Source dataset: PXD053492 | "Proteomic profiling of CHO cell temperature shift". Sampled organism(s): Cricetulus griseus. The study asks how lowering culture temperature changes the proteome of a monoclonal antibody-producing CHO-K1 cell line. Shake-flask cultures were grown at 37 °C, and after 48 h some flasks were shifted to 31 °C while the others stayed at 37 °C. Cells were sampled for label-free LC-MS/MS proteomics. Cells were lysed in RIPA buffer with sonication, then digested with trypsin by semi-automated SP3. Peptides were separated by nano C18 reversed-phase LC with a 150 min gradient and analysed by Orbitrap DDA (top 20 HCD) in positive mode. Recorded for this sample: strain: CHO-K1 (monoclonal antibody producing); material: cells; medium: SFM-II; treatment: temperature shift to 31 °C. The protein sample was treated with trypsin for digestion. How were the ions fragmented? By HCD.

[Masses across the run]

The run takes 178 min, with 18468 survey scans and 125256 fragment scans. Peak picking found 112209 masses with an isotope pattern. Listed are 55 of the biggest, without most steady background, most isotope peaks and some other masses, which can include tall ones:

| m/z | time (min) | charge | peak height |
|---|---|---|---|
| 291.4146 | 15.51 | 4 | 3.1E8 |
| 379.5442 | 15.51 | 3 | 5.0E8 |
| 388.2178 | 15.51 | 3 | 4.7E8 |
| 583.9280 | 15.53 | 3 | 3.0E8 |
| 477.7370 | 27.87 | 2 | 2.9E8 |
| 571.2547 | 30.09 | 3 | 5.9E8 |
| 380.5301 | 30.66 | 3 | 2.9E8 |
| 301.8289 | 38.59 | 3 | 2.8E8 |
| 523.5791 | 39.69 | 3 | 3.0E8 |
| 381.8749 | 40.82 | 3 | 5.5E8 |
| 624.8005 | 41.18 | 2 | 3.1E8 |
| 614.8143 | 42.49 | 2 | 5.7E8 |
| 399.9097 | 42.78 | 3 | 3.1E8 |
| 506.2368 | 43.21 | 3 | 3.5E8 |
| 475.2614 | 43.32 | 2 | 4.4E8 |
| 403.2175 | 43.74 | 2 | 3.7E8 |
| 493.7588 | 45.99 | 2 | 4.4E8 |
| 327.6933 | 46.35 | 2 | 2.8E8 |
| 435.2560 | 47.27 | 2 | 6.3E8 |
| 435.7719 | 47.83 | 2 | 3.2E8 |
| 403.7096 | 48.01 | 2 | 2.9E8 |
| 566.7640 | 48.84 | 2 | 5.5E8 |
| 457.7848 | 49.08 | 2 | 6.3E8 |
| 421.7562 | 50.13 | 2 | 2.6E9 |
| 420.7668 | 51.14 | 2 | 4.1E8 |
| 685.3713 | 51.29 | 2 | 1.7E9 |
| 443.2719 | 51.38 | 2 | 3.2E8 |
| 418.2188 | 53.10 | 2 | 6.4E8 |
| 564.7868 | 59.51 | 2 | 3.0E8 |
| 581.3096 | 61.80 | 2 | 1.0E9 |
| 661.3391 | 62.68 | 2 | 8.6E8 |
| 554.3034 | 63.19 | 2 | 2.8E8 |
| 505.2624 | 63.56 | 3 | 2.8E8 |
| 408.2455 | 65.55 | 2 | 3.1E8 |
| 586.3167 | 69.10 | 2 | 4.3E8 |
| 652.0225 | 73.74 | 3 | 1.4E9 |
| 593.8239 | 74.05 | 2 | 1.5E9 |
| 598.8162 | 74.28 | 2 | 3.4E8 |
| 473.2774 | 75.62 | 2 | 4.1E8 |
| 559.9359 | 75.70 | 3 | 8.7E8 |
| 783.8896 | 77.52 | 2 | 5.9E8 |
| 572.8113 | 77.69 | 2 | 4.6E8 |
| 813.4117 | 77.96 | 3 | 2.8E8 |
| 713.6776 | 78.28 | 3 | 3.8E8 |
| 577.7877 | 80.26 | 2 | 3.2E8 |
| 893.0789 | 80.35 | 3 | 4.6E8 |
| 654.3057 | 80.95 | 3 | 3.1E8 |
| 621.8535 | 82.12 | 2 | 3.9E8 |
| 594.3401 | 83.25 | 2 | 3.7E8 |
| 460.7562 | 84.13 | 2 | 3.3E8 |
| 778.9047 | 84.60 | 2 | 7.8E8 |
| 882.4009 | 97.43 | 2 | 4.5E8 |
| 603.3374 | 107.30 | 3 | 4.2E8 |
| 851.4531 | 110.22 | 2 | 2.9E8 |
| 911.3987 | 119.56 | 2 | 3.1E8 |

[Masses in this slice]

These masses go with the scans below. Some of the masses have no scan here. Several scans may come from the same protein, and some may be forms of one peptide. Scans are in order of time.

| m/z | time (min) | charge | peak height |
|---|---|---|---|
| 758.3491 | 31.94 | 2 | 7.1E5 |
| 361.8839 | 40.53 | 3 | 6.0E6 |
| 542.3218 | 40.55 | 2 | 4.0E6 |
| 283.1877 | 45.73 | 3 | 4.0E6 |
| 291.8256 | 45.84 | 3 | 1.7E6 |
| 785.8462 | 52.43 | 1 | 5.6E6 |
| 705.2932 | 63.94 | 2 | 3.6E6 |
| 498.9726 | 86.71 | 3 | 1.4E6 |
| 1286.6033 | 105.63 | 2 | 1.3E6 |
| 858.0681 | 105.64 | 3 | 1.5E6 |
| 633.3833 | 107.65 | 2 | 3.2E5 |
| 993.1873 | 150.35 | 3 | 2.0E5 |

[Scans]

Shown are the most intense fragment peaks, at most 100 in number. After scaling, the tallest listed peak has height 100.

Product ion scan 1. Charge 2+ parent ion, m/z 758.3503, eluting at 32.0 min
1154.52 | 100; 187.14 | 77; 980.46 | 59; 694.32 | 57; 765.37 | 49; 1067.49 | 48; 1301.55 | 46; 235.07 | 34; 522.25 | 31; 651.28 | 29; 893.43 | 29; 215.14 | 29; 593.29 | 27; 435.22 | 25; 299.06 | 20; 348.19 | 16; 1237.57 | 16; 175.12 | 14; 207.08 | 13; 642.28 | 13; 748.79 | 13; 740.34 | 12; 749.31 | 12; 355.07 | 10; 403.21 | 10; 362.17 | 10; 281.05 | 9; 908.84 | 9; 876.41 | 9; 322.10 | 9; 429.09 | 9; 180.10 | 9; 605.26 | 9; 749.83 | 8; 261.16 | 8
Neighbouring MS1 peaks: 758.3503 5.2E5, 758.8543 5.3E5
Best hit: TLM[Oxidation]SSSQATASSSNK (firm)
Protein: Proteasome adapter and scaffold protein ECM29 (Ecpas, A0A8C2MRC7)
Matched peaks: 187.14 -> a2 | 207.08 -> int(M[Oxidation]S-CO) | 215.14 -> b2 | 235.07 -> int(M[Oxidation]S) | 261.16 -> y2 | 322.10 -> int(M[Oxidation]SS) | 348.19 -> y3 | 362.17 -> b3 | 435.22 -> y4 | 522.25 -> y5 | 593.29 -> y6 | 605.26 -> b6-H2O | 642.28 -> y13-H2O++ | 651.28 -> y13++ | 749.83 -> precursor-NH3++ | 765.37 -> y8 | 876.41 -> y9-NH3 | 893.43 -> y9 | 980.46 -> y10 | 1067.49 -> y11 | 1154.52 -> y12 | 1237.57 -> y13-CH4SO | 1301.55 -> y13

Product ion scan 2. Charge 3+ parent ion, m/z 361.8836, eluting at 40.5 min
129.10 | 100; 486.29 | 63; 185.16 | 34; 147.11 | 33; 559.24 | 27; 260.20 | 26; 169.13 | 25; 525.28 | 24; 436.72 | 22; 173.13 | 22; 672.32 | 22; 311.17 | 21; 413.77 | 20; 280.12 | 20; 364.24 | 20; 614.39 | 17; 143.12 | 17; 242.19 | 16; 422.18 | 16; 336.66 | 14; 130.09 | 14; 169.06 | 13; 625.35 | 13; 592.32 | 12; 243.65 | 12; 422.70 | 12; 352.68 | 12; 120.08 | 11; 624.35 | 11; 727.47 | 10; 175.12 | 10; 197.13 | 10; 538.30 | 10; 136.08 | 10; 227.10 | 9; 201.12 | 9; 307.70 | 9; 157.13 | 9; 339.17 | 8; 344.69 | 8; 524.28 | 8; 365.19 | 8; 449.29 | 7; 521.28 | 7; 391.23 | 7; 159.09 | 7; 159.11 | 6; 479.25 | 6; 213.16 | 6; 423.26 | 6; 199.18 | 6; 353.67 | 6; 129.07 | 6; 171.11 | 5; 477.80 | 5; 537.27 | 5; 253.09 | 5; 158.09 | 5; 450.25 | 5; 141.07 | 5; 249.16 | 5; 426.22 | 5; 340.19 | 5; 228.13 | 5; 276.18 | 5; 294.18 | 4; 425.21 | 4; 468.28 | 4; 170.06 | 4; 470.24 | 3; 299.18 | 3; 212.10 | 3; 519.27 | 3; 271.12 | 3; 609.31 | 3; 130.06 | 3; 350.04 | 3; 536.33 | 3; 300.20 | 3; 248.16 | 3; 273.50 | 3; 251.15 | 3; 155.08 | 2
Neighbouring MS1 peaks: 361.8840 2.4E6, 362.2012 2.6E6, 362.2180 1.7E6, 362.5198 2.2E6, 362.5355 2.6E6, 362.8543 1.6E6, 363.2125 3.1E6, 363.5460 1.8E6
Best hit: EGAVLKPELK (firm)
Protein: Proteasome adapter and scaffold protein ECM29 (Ecpas, A0A8C2MRC7)
Matched peaks: 129.10 -> y1-H2O | 130.09 -> y1-NH3 | 147.11 -> y1 | 169.06 -> b2-H2O | 228.13 -> int(GAV) | 242.19 -> y2-H2O | 243.65 -> y4++ | 260.20 -> y2 | 276.18 -> y7+++ | 299.18 -> y5-NH3++ | 307.70 -> y5++ | 339.17 -> b4-H2O | 340.19 -> int(PEL) | 364.24 -> y6++ | 413.77 -> y7++ | 449.29 -> y8++ | 468.28 -> y4-H2O | 477.80 -> y9++ | 486.29 -> y4 | 614.39 -> y5 | 727.47 -> y6

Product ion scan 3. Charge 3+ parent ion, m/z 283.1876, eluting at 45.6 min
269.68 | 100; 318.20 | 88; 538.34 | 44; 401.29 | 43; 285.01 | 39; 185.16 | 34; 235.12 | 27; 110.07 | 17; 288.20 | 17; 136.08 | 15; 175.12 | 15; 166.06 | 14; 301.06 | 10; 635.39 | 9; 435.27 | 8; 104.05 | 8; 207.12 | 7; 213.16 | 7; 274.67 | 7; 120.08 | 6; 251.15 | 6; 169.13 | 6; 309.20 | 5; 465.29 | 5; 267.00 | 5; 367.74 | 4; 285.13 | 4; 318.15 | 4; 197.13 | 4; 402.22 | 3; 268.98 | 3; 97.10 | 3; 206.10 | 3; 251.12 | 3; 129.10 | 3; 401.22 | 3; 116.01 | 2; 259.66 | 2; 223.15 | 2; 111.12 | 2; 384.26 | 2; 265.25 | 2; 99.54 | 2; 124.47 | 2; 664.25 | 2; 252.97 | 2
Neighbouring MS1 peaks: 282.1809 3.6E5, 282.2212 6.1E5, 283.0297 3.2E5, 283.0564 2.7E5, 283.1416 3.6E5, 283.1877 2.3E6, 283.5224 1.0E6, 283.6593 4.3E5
Best hit: IVPHLLR (firm)
Protein: Proteasome adapter and scaffold protein ECM29 (Ecpas, A0A8C2MRC7)
Matched peaks: 110.07 -> H immonium | 169.13 -> int(VP-CO) | 175.12 -> y1 | 185.16 -> a2 | 197.13 -> int(VP) | 207.12 -> int(PH-CO) | 213.16 -> b2 | 223.15 -> int(HL-CO) | 235.12 -> int(PH) | 251.15 -> int(HL) | 269.68 -> y4++ | 288.20 -> y2 | 318.20 -> y5++ | 367.74 -> y6++ | 401.29 -> y3 | 538.34 -> y4 | 635.39 -> y5

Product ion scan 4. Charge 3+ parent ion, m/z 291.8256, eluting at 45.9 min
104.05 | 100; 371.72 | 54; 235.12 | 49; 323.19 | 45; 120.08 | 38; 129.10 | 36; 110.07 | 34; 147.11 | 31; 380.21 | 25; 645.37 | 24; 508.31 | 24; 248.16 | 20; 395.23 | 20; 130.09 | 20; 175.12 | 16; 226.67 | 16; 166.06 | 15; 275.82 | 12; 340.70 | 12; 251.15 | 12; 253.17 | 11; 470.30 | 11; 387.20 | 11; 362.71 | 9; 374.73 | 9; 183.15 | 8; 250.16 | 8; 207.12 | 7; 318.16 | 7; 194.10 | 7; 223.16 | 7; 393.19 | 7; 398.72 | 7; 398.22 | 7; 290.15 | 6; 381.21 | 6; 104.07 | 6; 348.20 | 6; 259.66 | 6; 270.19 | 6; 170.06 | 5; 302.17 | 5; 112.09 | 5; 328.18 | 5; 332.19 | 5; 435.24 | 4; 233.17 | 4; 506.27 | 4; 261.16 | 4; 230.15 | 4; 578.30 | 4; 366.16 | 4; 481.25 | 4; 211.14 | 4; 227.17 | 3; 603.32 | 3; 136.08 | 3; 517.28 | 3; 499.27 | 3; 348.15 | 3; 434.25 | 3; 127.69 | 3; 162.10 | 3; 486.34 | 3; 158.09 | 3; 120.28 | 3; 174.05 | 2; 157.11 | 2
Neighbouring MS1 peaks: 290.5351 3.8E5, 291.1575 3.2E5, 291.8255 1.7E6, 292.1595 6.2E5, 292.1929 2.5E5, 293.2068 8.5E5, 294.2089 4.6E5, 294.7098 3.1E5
Best hit: MPHLFTK (firm)
Protein: Proteasome adapter and scaffold protein ECM29 (Ecpas, A0A8C2MRC7)
Matched peaks: 104.05 -> M immonium | 110.07 -> H immonium | 120.08 -> F immonium | 129.10 -> y1-H2O | 130.09 -> y1-NH3 | 147.11 -> y1 | 207.12 -> int(PH-CO) | 223.16 -> int(HL-CO) | 230.15 -> y2-H2O | 233.17 -> int(LF-CO) | 235.12 -> int(PH) | 248.16 -> y2 | 251.15 -> int(HL) | 261.16 -> int(LF) | 323.19 -> y5++ | 348.15 -> b3-H2O | 348.20 -> int(PHL) | 362.71 -> y6-H2O++ | 366.16 -> b3 | 371.72 -> y6++ | 395.23 -> y3 | 398.22 -> int(HLF) | 499.27 -> int(HLFT) | 508.31 -> y4 | 645.37 -> y5

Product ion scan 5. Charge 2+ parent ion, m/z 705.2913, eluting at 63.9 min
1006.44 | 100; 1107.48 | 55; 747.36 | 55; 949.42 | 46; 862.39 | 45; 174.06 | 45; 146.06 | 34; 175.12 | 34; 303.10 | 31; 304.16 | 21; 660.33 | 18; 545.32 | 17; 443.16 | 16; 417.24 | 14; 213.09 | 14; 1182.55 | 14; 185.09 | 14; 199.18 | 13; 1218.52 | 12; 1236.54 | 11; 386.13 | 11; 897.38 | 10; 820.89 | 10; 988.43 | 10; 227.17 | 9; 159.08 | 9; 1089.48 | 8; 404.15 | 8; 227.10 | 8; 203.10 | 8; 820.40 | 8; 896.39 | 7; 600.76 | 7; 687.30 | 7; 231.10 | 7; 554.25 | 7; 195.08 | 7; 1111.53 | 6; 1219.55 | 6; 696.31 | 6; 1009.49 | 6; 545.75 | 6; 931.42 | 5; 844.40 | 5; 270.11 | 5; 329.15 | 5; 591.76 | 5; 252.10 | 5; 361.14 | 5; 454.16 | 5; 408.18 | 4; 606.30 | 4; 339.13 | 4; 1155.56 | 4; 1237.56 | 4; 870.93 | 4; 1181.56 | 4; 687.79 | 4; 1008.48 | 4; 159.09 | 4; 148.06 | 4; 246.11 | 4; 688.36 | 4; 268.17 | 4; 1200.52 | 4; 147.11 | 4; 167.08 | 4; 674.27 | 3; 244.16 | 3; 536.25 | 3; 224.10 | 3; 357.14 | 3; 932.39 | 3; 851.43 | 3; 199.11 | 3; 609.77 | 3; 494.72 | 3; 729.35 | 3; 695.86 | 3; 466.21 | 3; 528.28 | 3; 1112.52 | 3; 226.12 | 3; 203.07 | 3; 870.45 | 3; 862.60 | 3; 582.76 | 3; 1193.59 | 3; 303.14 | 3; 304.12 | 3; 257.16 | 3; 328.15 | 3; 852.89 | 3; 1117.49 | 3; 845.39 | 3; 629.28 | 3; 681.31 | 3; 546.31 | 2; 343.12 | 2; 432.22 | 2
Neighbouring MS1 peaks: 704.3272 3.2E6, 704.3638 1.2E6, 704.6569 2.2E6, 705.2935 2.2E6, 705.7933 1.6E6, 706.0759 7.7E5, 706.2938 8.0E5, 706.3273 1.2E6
Best hit: [Acetyl]-METGSDSDQLER (firm)
Protein: Proteasome adapter and scaffold protein ECM29 (Ecpas, A0A8C2MRC7)
Matched peaks: 146.06 -> a1 | 159.08 -> int(TG) | 174.06 -> b1 | 175.12 -> y1 | 203.07 -> int(SD) | 203.10 -> int(ET-CO) | 213.09 -> int(ET-H2O) | 231.10 -> int(ET) | 246.11 -> int(TGS) | 303.10 -> b2 | 304.16 -> y2 | 361.14 -> int(TGSD) | 386.13 -> b3-H2O | 404.15 -> b3 | 417.24 -> y3 | 443.16 -> b4-H2O | 466.21 -> y8-H2O++ | 494.72 -> y9-H2O++ | 660.33 -> y5 | 729.35 -> y6-H2O | 747.36 -> y6 | 862.39 -> y7 | 932.39 -> y8-NH3 | 949.42 -> y8 | 988.43 -> y9-H2O | 1006.44 -> y9 | 1089.48 -> y10-H2O | 1107.48 -> y10 | 1218.52 -> y11-H2O | 1236.54 -> y11

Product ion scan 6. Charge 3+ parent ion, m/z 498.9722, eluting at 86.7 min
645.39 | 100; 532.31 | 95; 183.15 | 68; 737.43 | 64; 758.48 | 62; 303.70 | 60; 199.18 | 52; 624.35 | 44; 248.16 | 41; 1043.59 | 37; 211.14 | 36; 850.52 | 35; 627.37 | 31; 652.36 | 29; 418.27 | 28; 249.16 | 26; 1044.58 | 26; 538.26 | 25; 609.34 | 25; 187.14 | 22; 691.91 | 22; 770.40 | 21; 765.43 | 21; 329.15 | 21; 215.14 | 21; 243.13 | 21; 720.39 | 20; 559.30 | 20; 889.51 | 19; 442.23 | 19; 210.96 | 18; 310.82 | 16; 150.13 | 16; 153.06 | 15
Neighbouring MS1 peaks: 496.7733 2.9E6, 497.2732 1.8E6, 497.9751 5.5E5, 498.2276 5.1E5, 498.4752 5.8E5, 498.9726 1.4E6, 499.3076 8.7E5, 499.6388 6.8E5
Best hit: IKPLGPMLLNGLTK (firm)
Protein: Proteasome adapter and scaffold protein ECM29 (Ecpas, A0A8C2MRC7)
Matched peaks: 183.15 -> int(PL-CO) | 187.14 -> int(LT-CO) | 211.14 -> int(PL) | 215.14 -> int(LT) | 248.16 -> y2 | 303.70 -> b6++ | 418.27 -> y4 | 532.31 -> y5 | 627.37 -> y12++ | 645.39 -> y6 | 737.43 -> b7 | 758.48 -> y7 | 850.52 -> b8 | 889.51 -> y8 | 1043.59 -> y10

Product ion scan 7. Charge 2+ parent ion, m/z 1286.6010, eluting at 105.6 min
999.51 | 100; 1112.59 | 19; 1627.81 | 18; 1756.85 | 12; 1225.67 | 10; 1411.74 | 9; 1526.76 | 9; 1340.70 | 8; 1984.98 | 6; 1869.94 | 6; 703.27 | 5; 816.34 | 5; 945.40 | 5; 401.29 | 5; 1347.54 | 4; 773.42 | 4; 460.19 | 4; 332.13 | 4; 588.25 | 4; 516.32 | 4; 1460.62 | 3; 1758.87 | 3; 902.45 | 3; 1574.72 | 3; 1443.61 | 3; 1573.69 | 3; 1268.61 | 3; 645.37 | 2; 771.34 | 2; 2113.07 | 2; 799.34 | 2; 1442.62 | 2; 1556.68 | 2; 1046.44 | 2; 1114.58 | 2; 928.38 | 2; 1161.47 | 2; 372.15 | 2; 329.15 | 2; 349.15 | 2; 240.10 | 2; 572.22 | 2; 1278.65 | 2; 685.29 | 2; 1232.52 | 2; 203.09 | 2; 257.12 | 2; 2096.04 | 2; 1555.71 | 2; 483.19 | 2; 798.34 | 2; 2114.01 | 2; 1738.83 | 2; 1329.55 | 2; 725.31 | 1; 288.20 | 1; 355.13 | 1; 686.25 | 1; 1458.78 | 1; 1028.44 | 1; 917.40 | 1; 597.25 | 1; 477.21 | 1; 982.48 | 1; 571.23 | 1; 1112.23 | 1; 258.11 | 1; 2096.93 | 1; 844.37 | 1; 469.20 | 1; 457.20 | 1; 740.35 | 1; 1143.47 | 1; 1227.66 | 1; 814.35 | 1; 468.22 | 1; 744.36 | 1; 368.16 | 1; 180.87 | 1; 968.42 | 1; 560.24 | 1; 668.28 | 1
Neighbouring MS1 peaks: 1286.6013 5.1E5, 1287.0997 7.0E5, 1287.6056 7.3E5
Best hit: MAEQQDLETDADLLPEQEDLIR (firm)
Protein: Proteasome adapter and scaffold protein ECM29 (Ecpas, A0A8C2MRC7)
Matched peaks: 203.09 -> b2 | 240.10 -> int(EQ-H2O) | 257.12 -> int(QQ) | 258.11 -> int(EQ) | 288.20 -> y2 | 329.15 -> int(AEQ) | 332.13 -> b3 | 372.15 -> int(QQD) | 401.29 -> y3 | 457.20 -> int(AEQQ) | 460.19 -> b4 | 516.32 -> y4 | 571.23 -> b5-NH3 | 588.25 -> b5 | 645.37 -> y5 | 686.25 -> b6-NH3 | 703.27 -> b6 | 773.42 -> y6 | 798.34 -> b7-H2O | 799.34 -> b7-NH3 | 816.34 -> b7 | 902.45 -> y7 | 917.40 -> a8 | 928.38 -> b8-NH3 | 945.40 -> b8 | 982.48 -> y8-NH3 | 999.51 -> y8 | 1028.44 -> b9-H2O | 1046.44 -> b9 | 1112.59 -> y9 | 1143.47 -> b10-H2O | 1161.47 -> b10 | 1225.67 -> y10 | 1232.52 -> b11 | 1340.70 -> y11 | 1347.54 -> b12 | 1411.74 -> y12 | 1442.62 -> b13-H2O | 1443.61 -> b13-NH3 | 1460.62 -> b13 | 1526.76 -> y13 | 1555.71 -> b14-H2O | 1556.68 -> b14-NH3 | 1573.69 -> b14 | 1627.81 -> y14 | 1738.83 -> y15-H2O | 1756.85 -> y15 | 1869.94 -> y16 | 1984.98 -> y17

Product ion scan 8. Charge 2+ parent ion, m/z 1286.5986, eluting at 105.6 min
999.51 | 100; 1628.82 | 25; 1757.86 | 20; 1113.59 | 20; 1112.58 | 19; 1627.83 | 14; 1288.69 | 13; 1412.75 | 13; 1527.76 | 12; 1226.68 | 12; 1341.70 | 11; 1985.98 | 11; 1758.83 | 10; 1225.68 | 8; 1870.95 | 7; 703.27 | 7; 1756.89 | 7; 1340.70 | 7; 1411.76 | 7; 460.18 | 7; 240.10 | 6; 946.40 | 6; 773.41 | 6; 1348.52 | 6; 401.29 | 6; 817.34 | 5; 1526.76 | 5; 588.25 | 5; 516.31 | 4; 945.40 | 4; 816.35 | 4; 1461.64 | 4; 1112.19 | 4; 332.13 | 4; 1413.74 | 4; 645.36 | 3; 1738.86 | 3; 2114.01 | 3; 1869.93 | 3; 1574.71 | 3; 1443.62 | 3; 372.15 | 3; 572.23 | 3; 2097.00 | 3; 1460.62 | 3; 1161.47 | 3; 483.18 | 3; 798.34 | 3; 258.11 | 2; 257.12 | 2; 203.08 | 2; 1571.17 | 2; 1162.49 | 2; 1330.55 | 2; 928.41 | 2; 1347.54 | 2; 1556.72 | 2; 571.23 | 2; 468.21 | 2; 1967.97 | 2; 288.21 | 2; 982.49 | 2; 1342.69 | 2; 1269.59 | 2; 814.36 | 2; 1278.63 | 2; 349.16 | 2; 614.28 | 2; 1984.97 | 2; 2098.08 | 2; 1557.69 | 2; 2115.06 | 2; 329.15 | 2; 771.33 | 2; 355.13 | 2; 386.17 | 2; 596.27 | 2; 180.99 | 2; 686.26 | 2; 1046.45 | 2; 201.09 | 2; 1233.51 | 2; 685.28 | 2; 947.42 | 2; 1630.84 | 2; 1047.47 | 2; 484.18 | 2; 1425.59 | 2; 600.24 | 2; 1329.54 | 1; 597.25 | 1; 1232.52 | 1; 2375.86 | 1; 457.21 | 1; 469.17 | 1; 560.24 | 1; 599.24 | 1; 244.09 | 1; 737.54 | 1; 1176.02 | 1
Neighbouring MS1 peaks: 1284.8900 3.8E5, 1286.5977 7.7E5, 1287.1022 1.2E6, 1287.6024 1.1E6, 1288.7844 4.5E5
The same precursor as scan 7 and at about the same time. Recurring here: scan 7's y10, y11, y12, y13, y14, y15, y16 and y17.
Best hit: MAEQQDLETDADLLPEQEDLIR (firm)
Protein: Proteasome adapter and scaffold protein ECM29 (Ecpas, A0A8C2MRC7)
Matched peaks: 201.09 -> int(AE) | 203.08 -> b2 | 240.10 -> int(EQ-H2O) | 244.09 -> int(QD) | 257.12 -> int(QQ) | 258.11 -> int(EQ) | 288.21 -> y2 | 329.15 -> int(AEQ) | 332.13 -> b3 | 372.15 -> int(QQD) | 386.17 -> int(EQQ) | 401.29 -> y3 | 460.18 -> b4 | 516.31 -> y4 | 588.25 -> b5 | 645.36 -> y5 | 703.27 -> b6 | 773.41 -> y6 | 798.34 -> b7-H2O | 816.35 -> b7 | 945.40 -> b8 | 982.49 -> y8-NH3 | 999.51 -> y8 | 1046.45 -> b9 | 1112.58 -> y9 | 1113.59 -> y9 13C | 1161.47 -> b10 | 1225.68 -> y10 | 1226.68 -> y10 13C | 1232.52 -> b11 | 1233.51 -> b11 13C | 1329.54 -> b12-H2O | 1330.55 -> b12-H2O 13C | 1340.70 -> y11 | 1347.54 -> b12 | 1411.76 -> y12 | 1443.62 -> b13-NH3 | 1460.62 -> b13 | 1526.76 -> y13 | 1627.83 -> y14 | 1738.86 -> y15-H2O | 1756.89 -> y15 | 1869.93 -> y16 | 1967.97 -> y17-NH3 | 1984.97 -> y17

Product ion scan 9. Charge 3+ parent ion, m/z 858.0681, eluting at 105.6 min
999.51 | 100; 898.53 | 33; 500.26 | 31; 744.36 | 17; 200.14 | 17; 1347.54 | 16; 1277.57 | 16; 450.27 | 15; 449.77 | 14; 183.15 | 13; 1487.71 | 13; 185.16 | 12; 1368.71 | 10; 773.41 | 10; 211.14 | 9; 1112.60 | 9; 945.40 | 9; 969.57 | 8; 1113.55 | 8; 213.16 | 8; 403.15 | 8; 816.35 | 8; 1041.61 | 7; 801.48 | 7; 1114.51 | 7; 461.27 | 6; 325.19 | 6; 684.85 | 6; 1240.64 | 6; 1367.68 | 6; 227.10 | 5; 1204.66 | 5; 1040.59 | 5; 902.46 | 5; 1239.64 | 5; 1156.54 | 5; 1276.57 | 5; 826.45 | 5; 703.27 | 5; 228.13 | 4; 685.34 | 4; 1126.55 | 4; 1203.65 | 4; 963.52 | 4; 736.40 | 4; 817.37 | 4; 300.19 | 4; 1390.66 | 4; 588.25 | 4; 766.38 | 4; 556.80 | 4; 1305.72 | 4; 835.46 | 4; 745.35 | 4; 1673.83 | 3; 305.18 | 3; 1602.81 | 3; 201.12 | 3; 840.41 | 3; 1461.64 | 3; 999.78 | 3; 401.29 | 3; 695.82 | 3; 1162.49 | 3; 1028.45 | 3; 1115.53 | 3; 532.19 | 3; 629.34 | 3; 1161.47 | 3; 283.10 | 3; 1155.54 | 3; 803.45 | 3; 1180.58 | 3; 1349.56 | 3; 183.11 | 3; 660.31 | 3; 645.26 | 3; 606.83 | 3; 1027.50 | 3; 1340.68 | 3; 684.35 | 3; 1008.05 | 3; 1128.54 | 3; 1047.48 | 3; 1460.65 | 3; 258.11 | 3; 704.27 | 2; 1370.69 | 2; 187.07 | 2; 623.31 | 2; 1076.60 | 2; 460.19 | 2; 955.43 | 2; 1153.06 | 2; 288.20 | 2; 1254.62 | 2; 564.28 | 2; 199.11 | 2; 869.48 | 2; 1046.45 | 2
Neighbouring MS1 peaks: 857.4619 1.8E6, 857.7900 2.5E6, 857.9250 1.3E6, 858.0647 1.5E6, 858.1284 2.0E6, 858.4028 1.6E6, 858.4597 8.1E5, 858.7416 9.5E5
The same neutral mass as scan 8, in a different charge state and at about the same time. Recurring here: that scan's b10, b12, y2, y3, y6, y8, y9 and y11.
Best hit: MAEQQDLETDADLLPEQEDLIR (firm)
Protein: Proteasome adapter and scaffold protein ECM29 (Ecpas, A0A8C2MRC7)
Matched peaks: 288.20 -> y2 | 401.29 -> y3 | 403.15 -> int(TDAD) | 460.19 -> b4 | 500.26 -> y8++ | 556.80 -> y9++ | 588.25 -> b5 | 703.27 -> b6 | 773.41 -> y6 | 816.35 -> b7 | 902.46 -> y7 | 945.40 -> b8 | 999.51 -> y8 | 1028.45 -> b9-H2O | 1046.45 -> b9 | 1112.60 -> y9 | 1161.47 -> b10 | 1340.68 -> y11 | 1347.54 -> b12 | 1460.65 -> b13

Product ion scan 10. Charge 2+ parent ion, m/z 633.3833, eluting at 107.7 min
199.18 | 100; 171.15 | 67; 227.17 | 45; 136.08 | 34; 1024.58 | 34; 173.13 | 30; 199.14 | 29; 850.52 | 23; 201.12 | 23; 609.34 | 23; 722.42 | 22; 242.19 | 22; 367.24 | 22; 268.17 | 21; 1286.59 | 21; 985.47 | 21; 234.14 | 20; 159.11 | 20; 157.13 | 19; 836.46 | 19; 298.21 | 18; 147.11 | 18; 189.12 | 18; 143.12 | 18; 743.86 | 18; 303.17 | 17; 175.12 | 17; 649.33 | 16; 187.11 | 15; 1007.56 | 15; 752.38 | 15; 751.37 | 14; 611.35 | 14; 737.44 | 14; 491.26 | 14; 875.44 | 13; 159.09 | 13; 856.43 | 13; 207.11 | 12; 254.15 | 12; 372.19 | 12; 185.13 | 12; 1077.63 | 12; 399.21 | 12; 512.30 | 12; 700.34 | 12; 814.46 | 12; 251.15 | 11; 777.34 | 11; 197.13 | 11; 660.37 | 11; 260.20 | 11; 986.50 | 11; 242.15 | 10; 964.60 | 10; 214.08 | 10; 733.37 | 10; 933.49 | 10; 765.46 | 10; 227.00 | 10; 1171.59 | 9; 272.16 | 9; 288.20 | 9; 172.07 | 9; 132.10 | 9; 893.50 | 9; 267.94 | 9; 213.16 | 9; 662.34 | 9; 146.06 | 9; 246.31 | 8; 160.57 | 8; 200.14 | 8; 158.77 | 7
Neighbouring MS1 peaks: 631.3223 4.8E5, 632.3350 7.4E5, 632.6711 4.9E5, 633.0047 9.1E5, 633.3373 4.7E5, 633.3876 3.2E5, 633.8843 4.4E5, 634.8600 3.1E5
Against scan 6, the neutral mass is about 229.14 Da lighter. Recurring here: scan 6's b7 and b8. Moved by the same mass: scan 6's y4 to 189.12 (y2 here), y5 to 303.17 (y3 here), y8 to 660.37 (y6 here), y10 to 814.46 (y8 here).
Best hit: IKPLGPMLLNGL (good)
Protein: Proteasome adapter and scaffold protein ECM29 (Ecpas, A0A8C2MRC7)
Matched peaks: 132.10 -> y1 | 189.12 -> y2 | 242.19 -> b2 | 303.17 -> y3 | 660.37 -> y6 | 737.44 -> b7 | 814.46 -> y8 | 850.52 -> b8 | 1007.56 -> y10-NH3 | 1024.58 -> y10 | 1077.63 -> b10

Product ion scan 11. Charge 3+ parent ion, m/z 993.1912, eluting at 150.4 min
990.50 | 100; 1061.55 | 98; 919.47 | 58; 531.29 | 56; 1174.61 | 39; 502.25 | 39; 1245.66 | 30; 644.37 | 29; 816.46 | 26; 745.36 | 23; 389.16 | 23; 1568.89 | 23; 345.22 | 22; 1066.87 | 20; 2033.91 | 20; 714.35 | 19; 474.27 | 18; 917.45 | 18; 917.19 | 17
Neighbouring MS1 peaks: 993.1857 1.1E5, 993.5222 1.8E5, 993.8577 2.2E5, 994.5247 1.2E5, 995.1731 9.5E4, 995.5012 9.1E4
Best hit: SATEIIGSFLDSTSPLLAIAACTALGEIGR (good)
Protein: Proteasome adapter and scaffold protein ECM29 (Ecpas, A0A8C2MRC7)
Matched peaks: 345.22 -> y3 | 389.16 -> b4 | 474.27 -> y4 | 502.25 -> b5 | 531.29 -> y5 | 644.37 -> y6 | 816.46 -> y8 | 919.47 -> y9 | 990.50 -> y10 | 1061.55 -> y11 | 1174.61 -> y12 | 1245.66 -> y13 | 1568.89 -> y16

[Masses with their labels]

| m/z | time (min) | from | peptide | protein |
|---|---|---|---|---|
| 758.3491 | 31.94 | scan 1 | TLM[Oxidation]SSSQATASSSNK | Ecpas |
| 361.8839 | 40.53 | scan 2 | EGAVLKPELK | Ecpas |
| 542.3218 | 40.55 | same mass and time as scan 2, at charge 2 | EGAVLKPELK | Ecpas |
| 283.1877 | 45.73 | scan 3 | IVPHLLR | Ecpas |
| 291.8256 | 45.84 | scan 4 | MPHLFTK | Ecpas |
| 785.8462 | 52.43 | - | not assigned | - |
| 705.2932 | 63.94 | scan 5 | [Acetyl]-METGSDSDQLER | Ecpas |
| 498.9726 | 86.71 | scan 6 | IKPLGPMLLNGLTK | Ecpas |
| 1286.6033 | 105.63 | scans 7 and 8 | MAEQQDLETDADLLPEQEDLIR | Ecpas |
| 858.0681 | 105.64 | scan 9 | MAEQQDLETDADLLPEQEDLIR | Ecpas |
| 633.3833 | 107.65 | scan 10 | IKPLGPMLLNGL | Ecpas |
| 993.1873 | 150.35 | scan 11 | SATEIIGSFLDSTSPLLAIAACTALGEIGR | Ecpas |

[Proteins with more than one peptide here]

- Scans 1, 2, 3, 4, 5, 6, 7, 8, 9, 10 and 11: 9 peptides of Proteasome adapter and scaffold protein ECM29 (Ecpas, A0A8C2MRC7). These scans cover residues 1-12, 310-319, 331-337, 385-398, 424-430, 626-640 and 765-816 of its 1839 residues.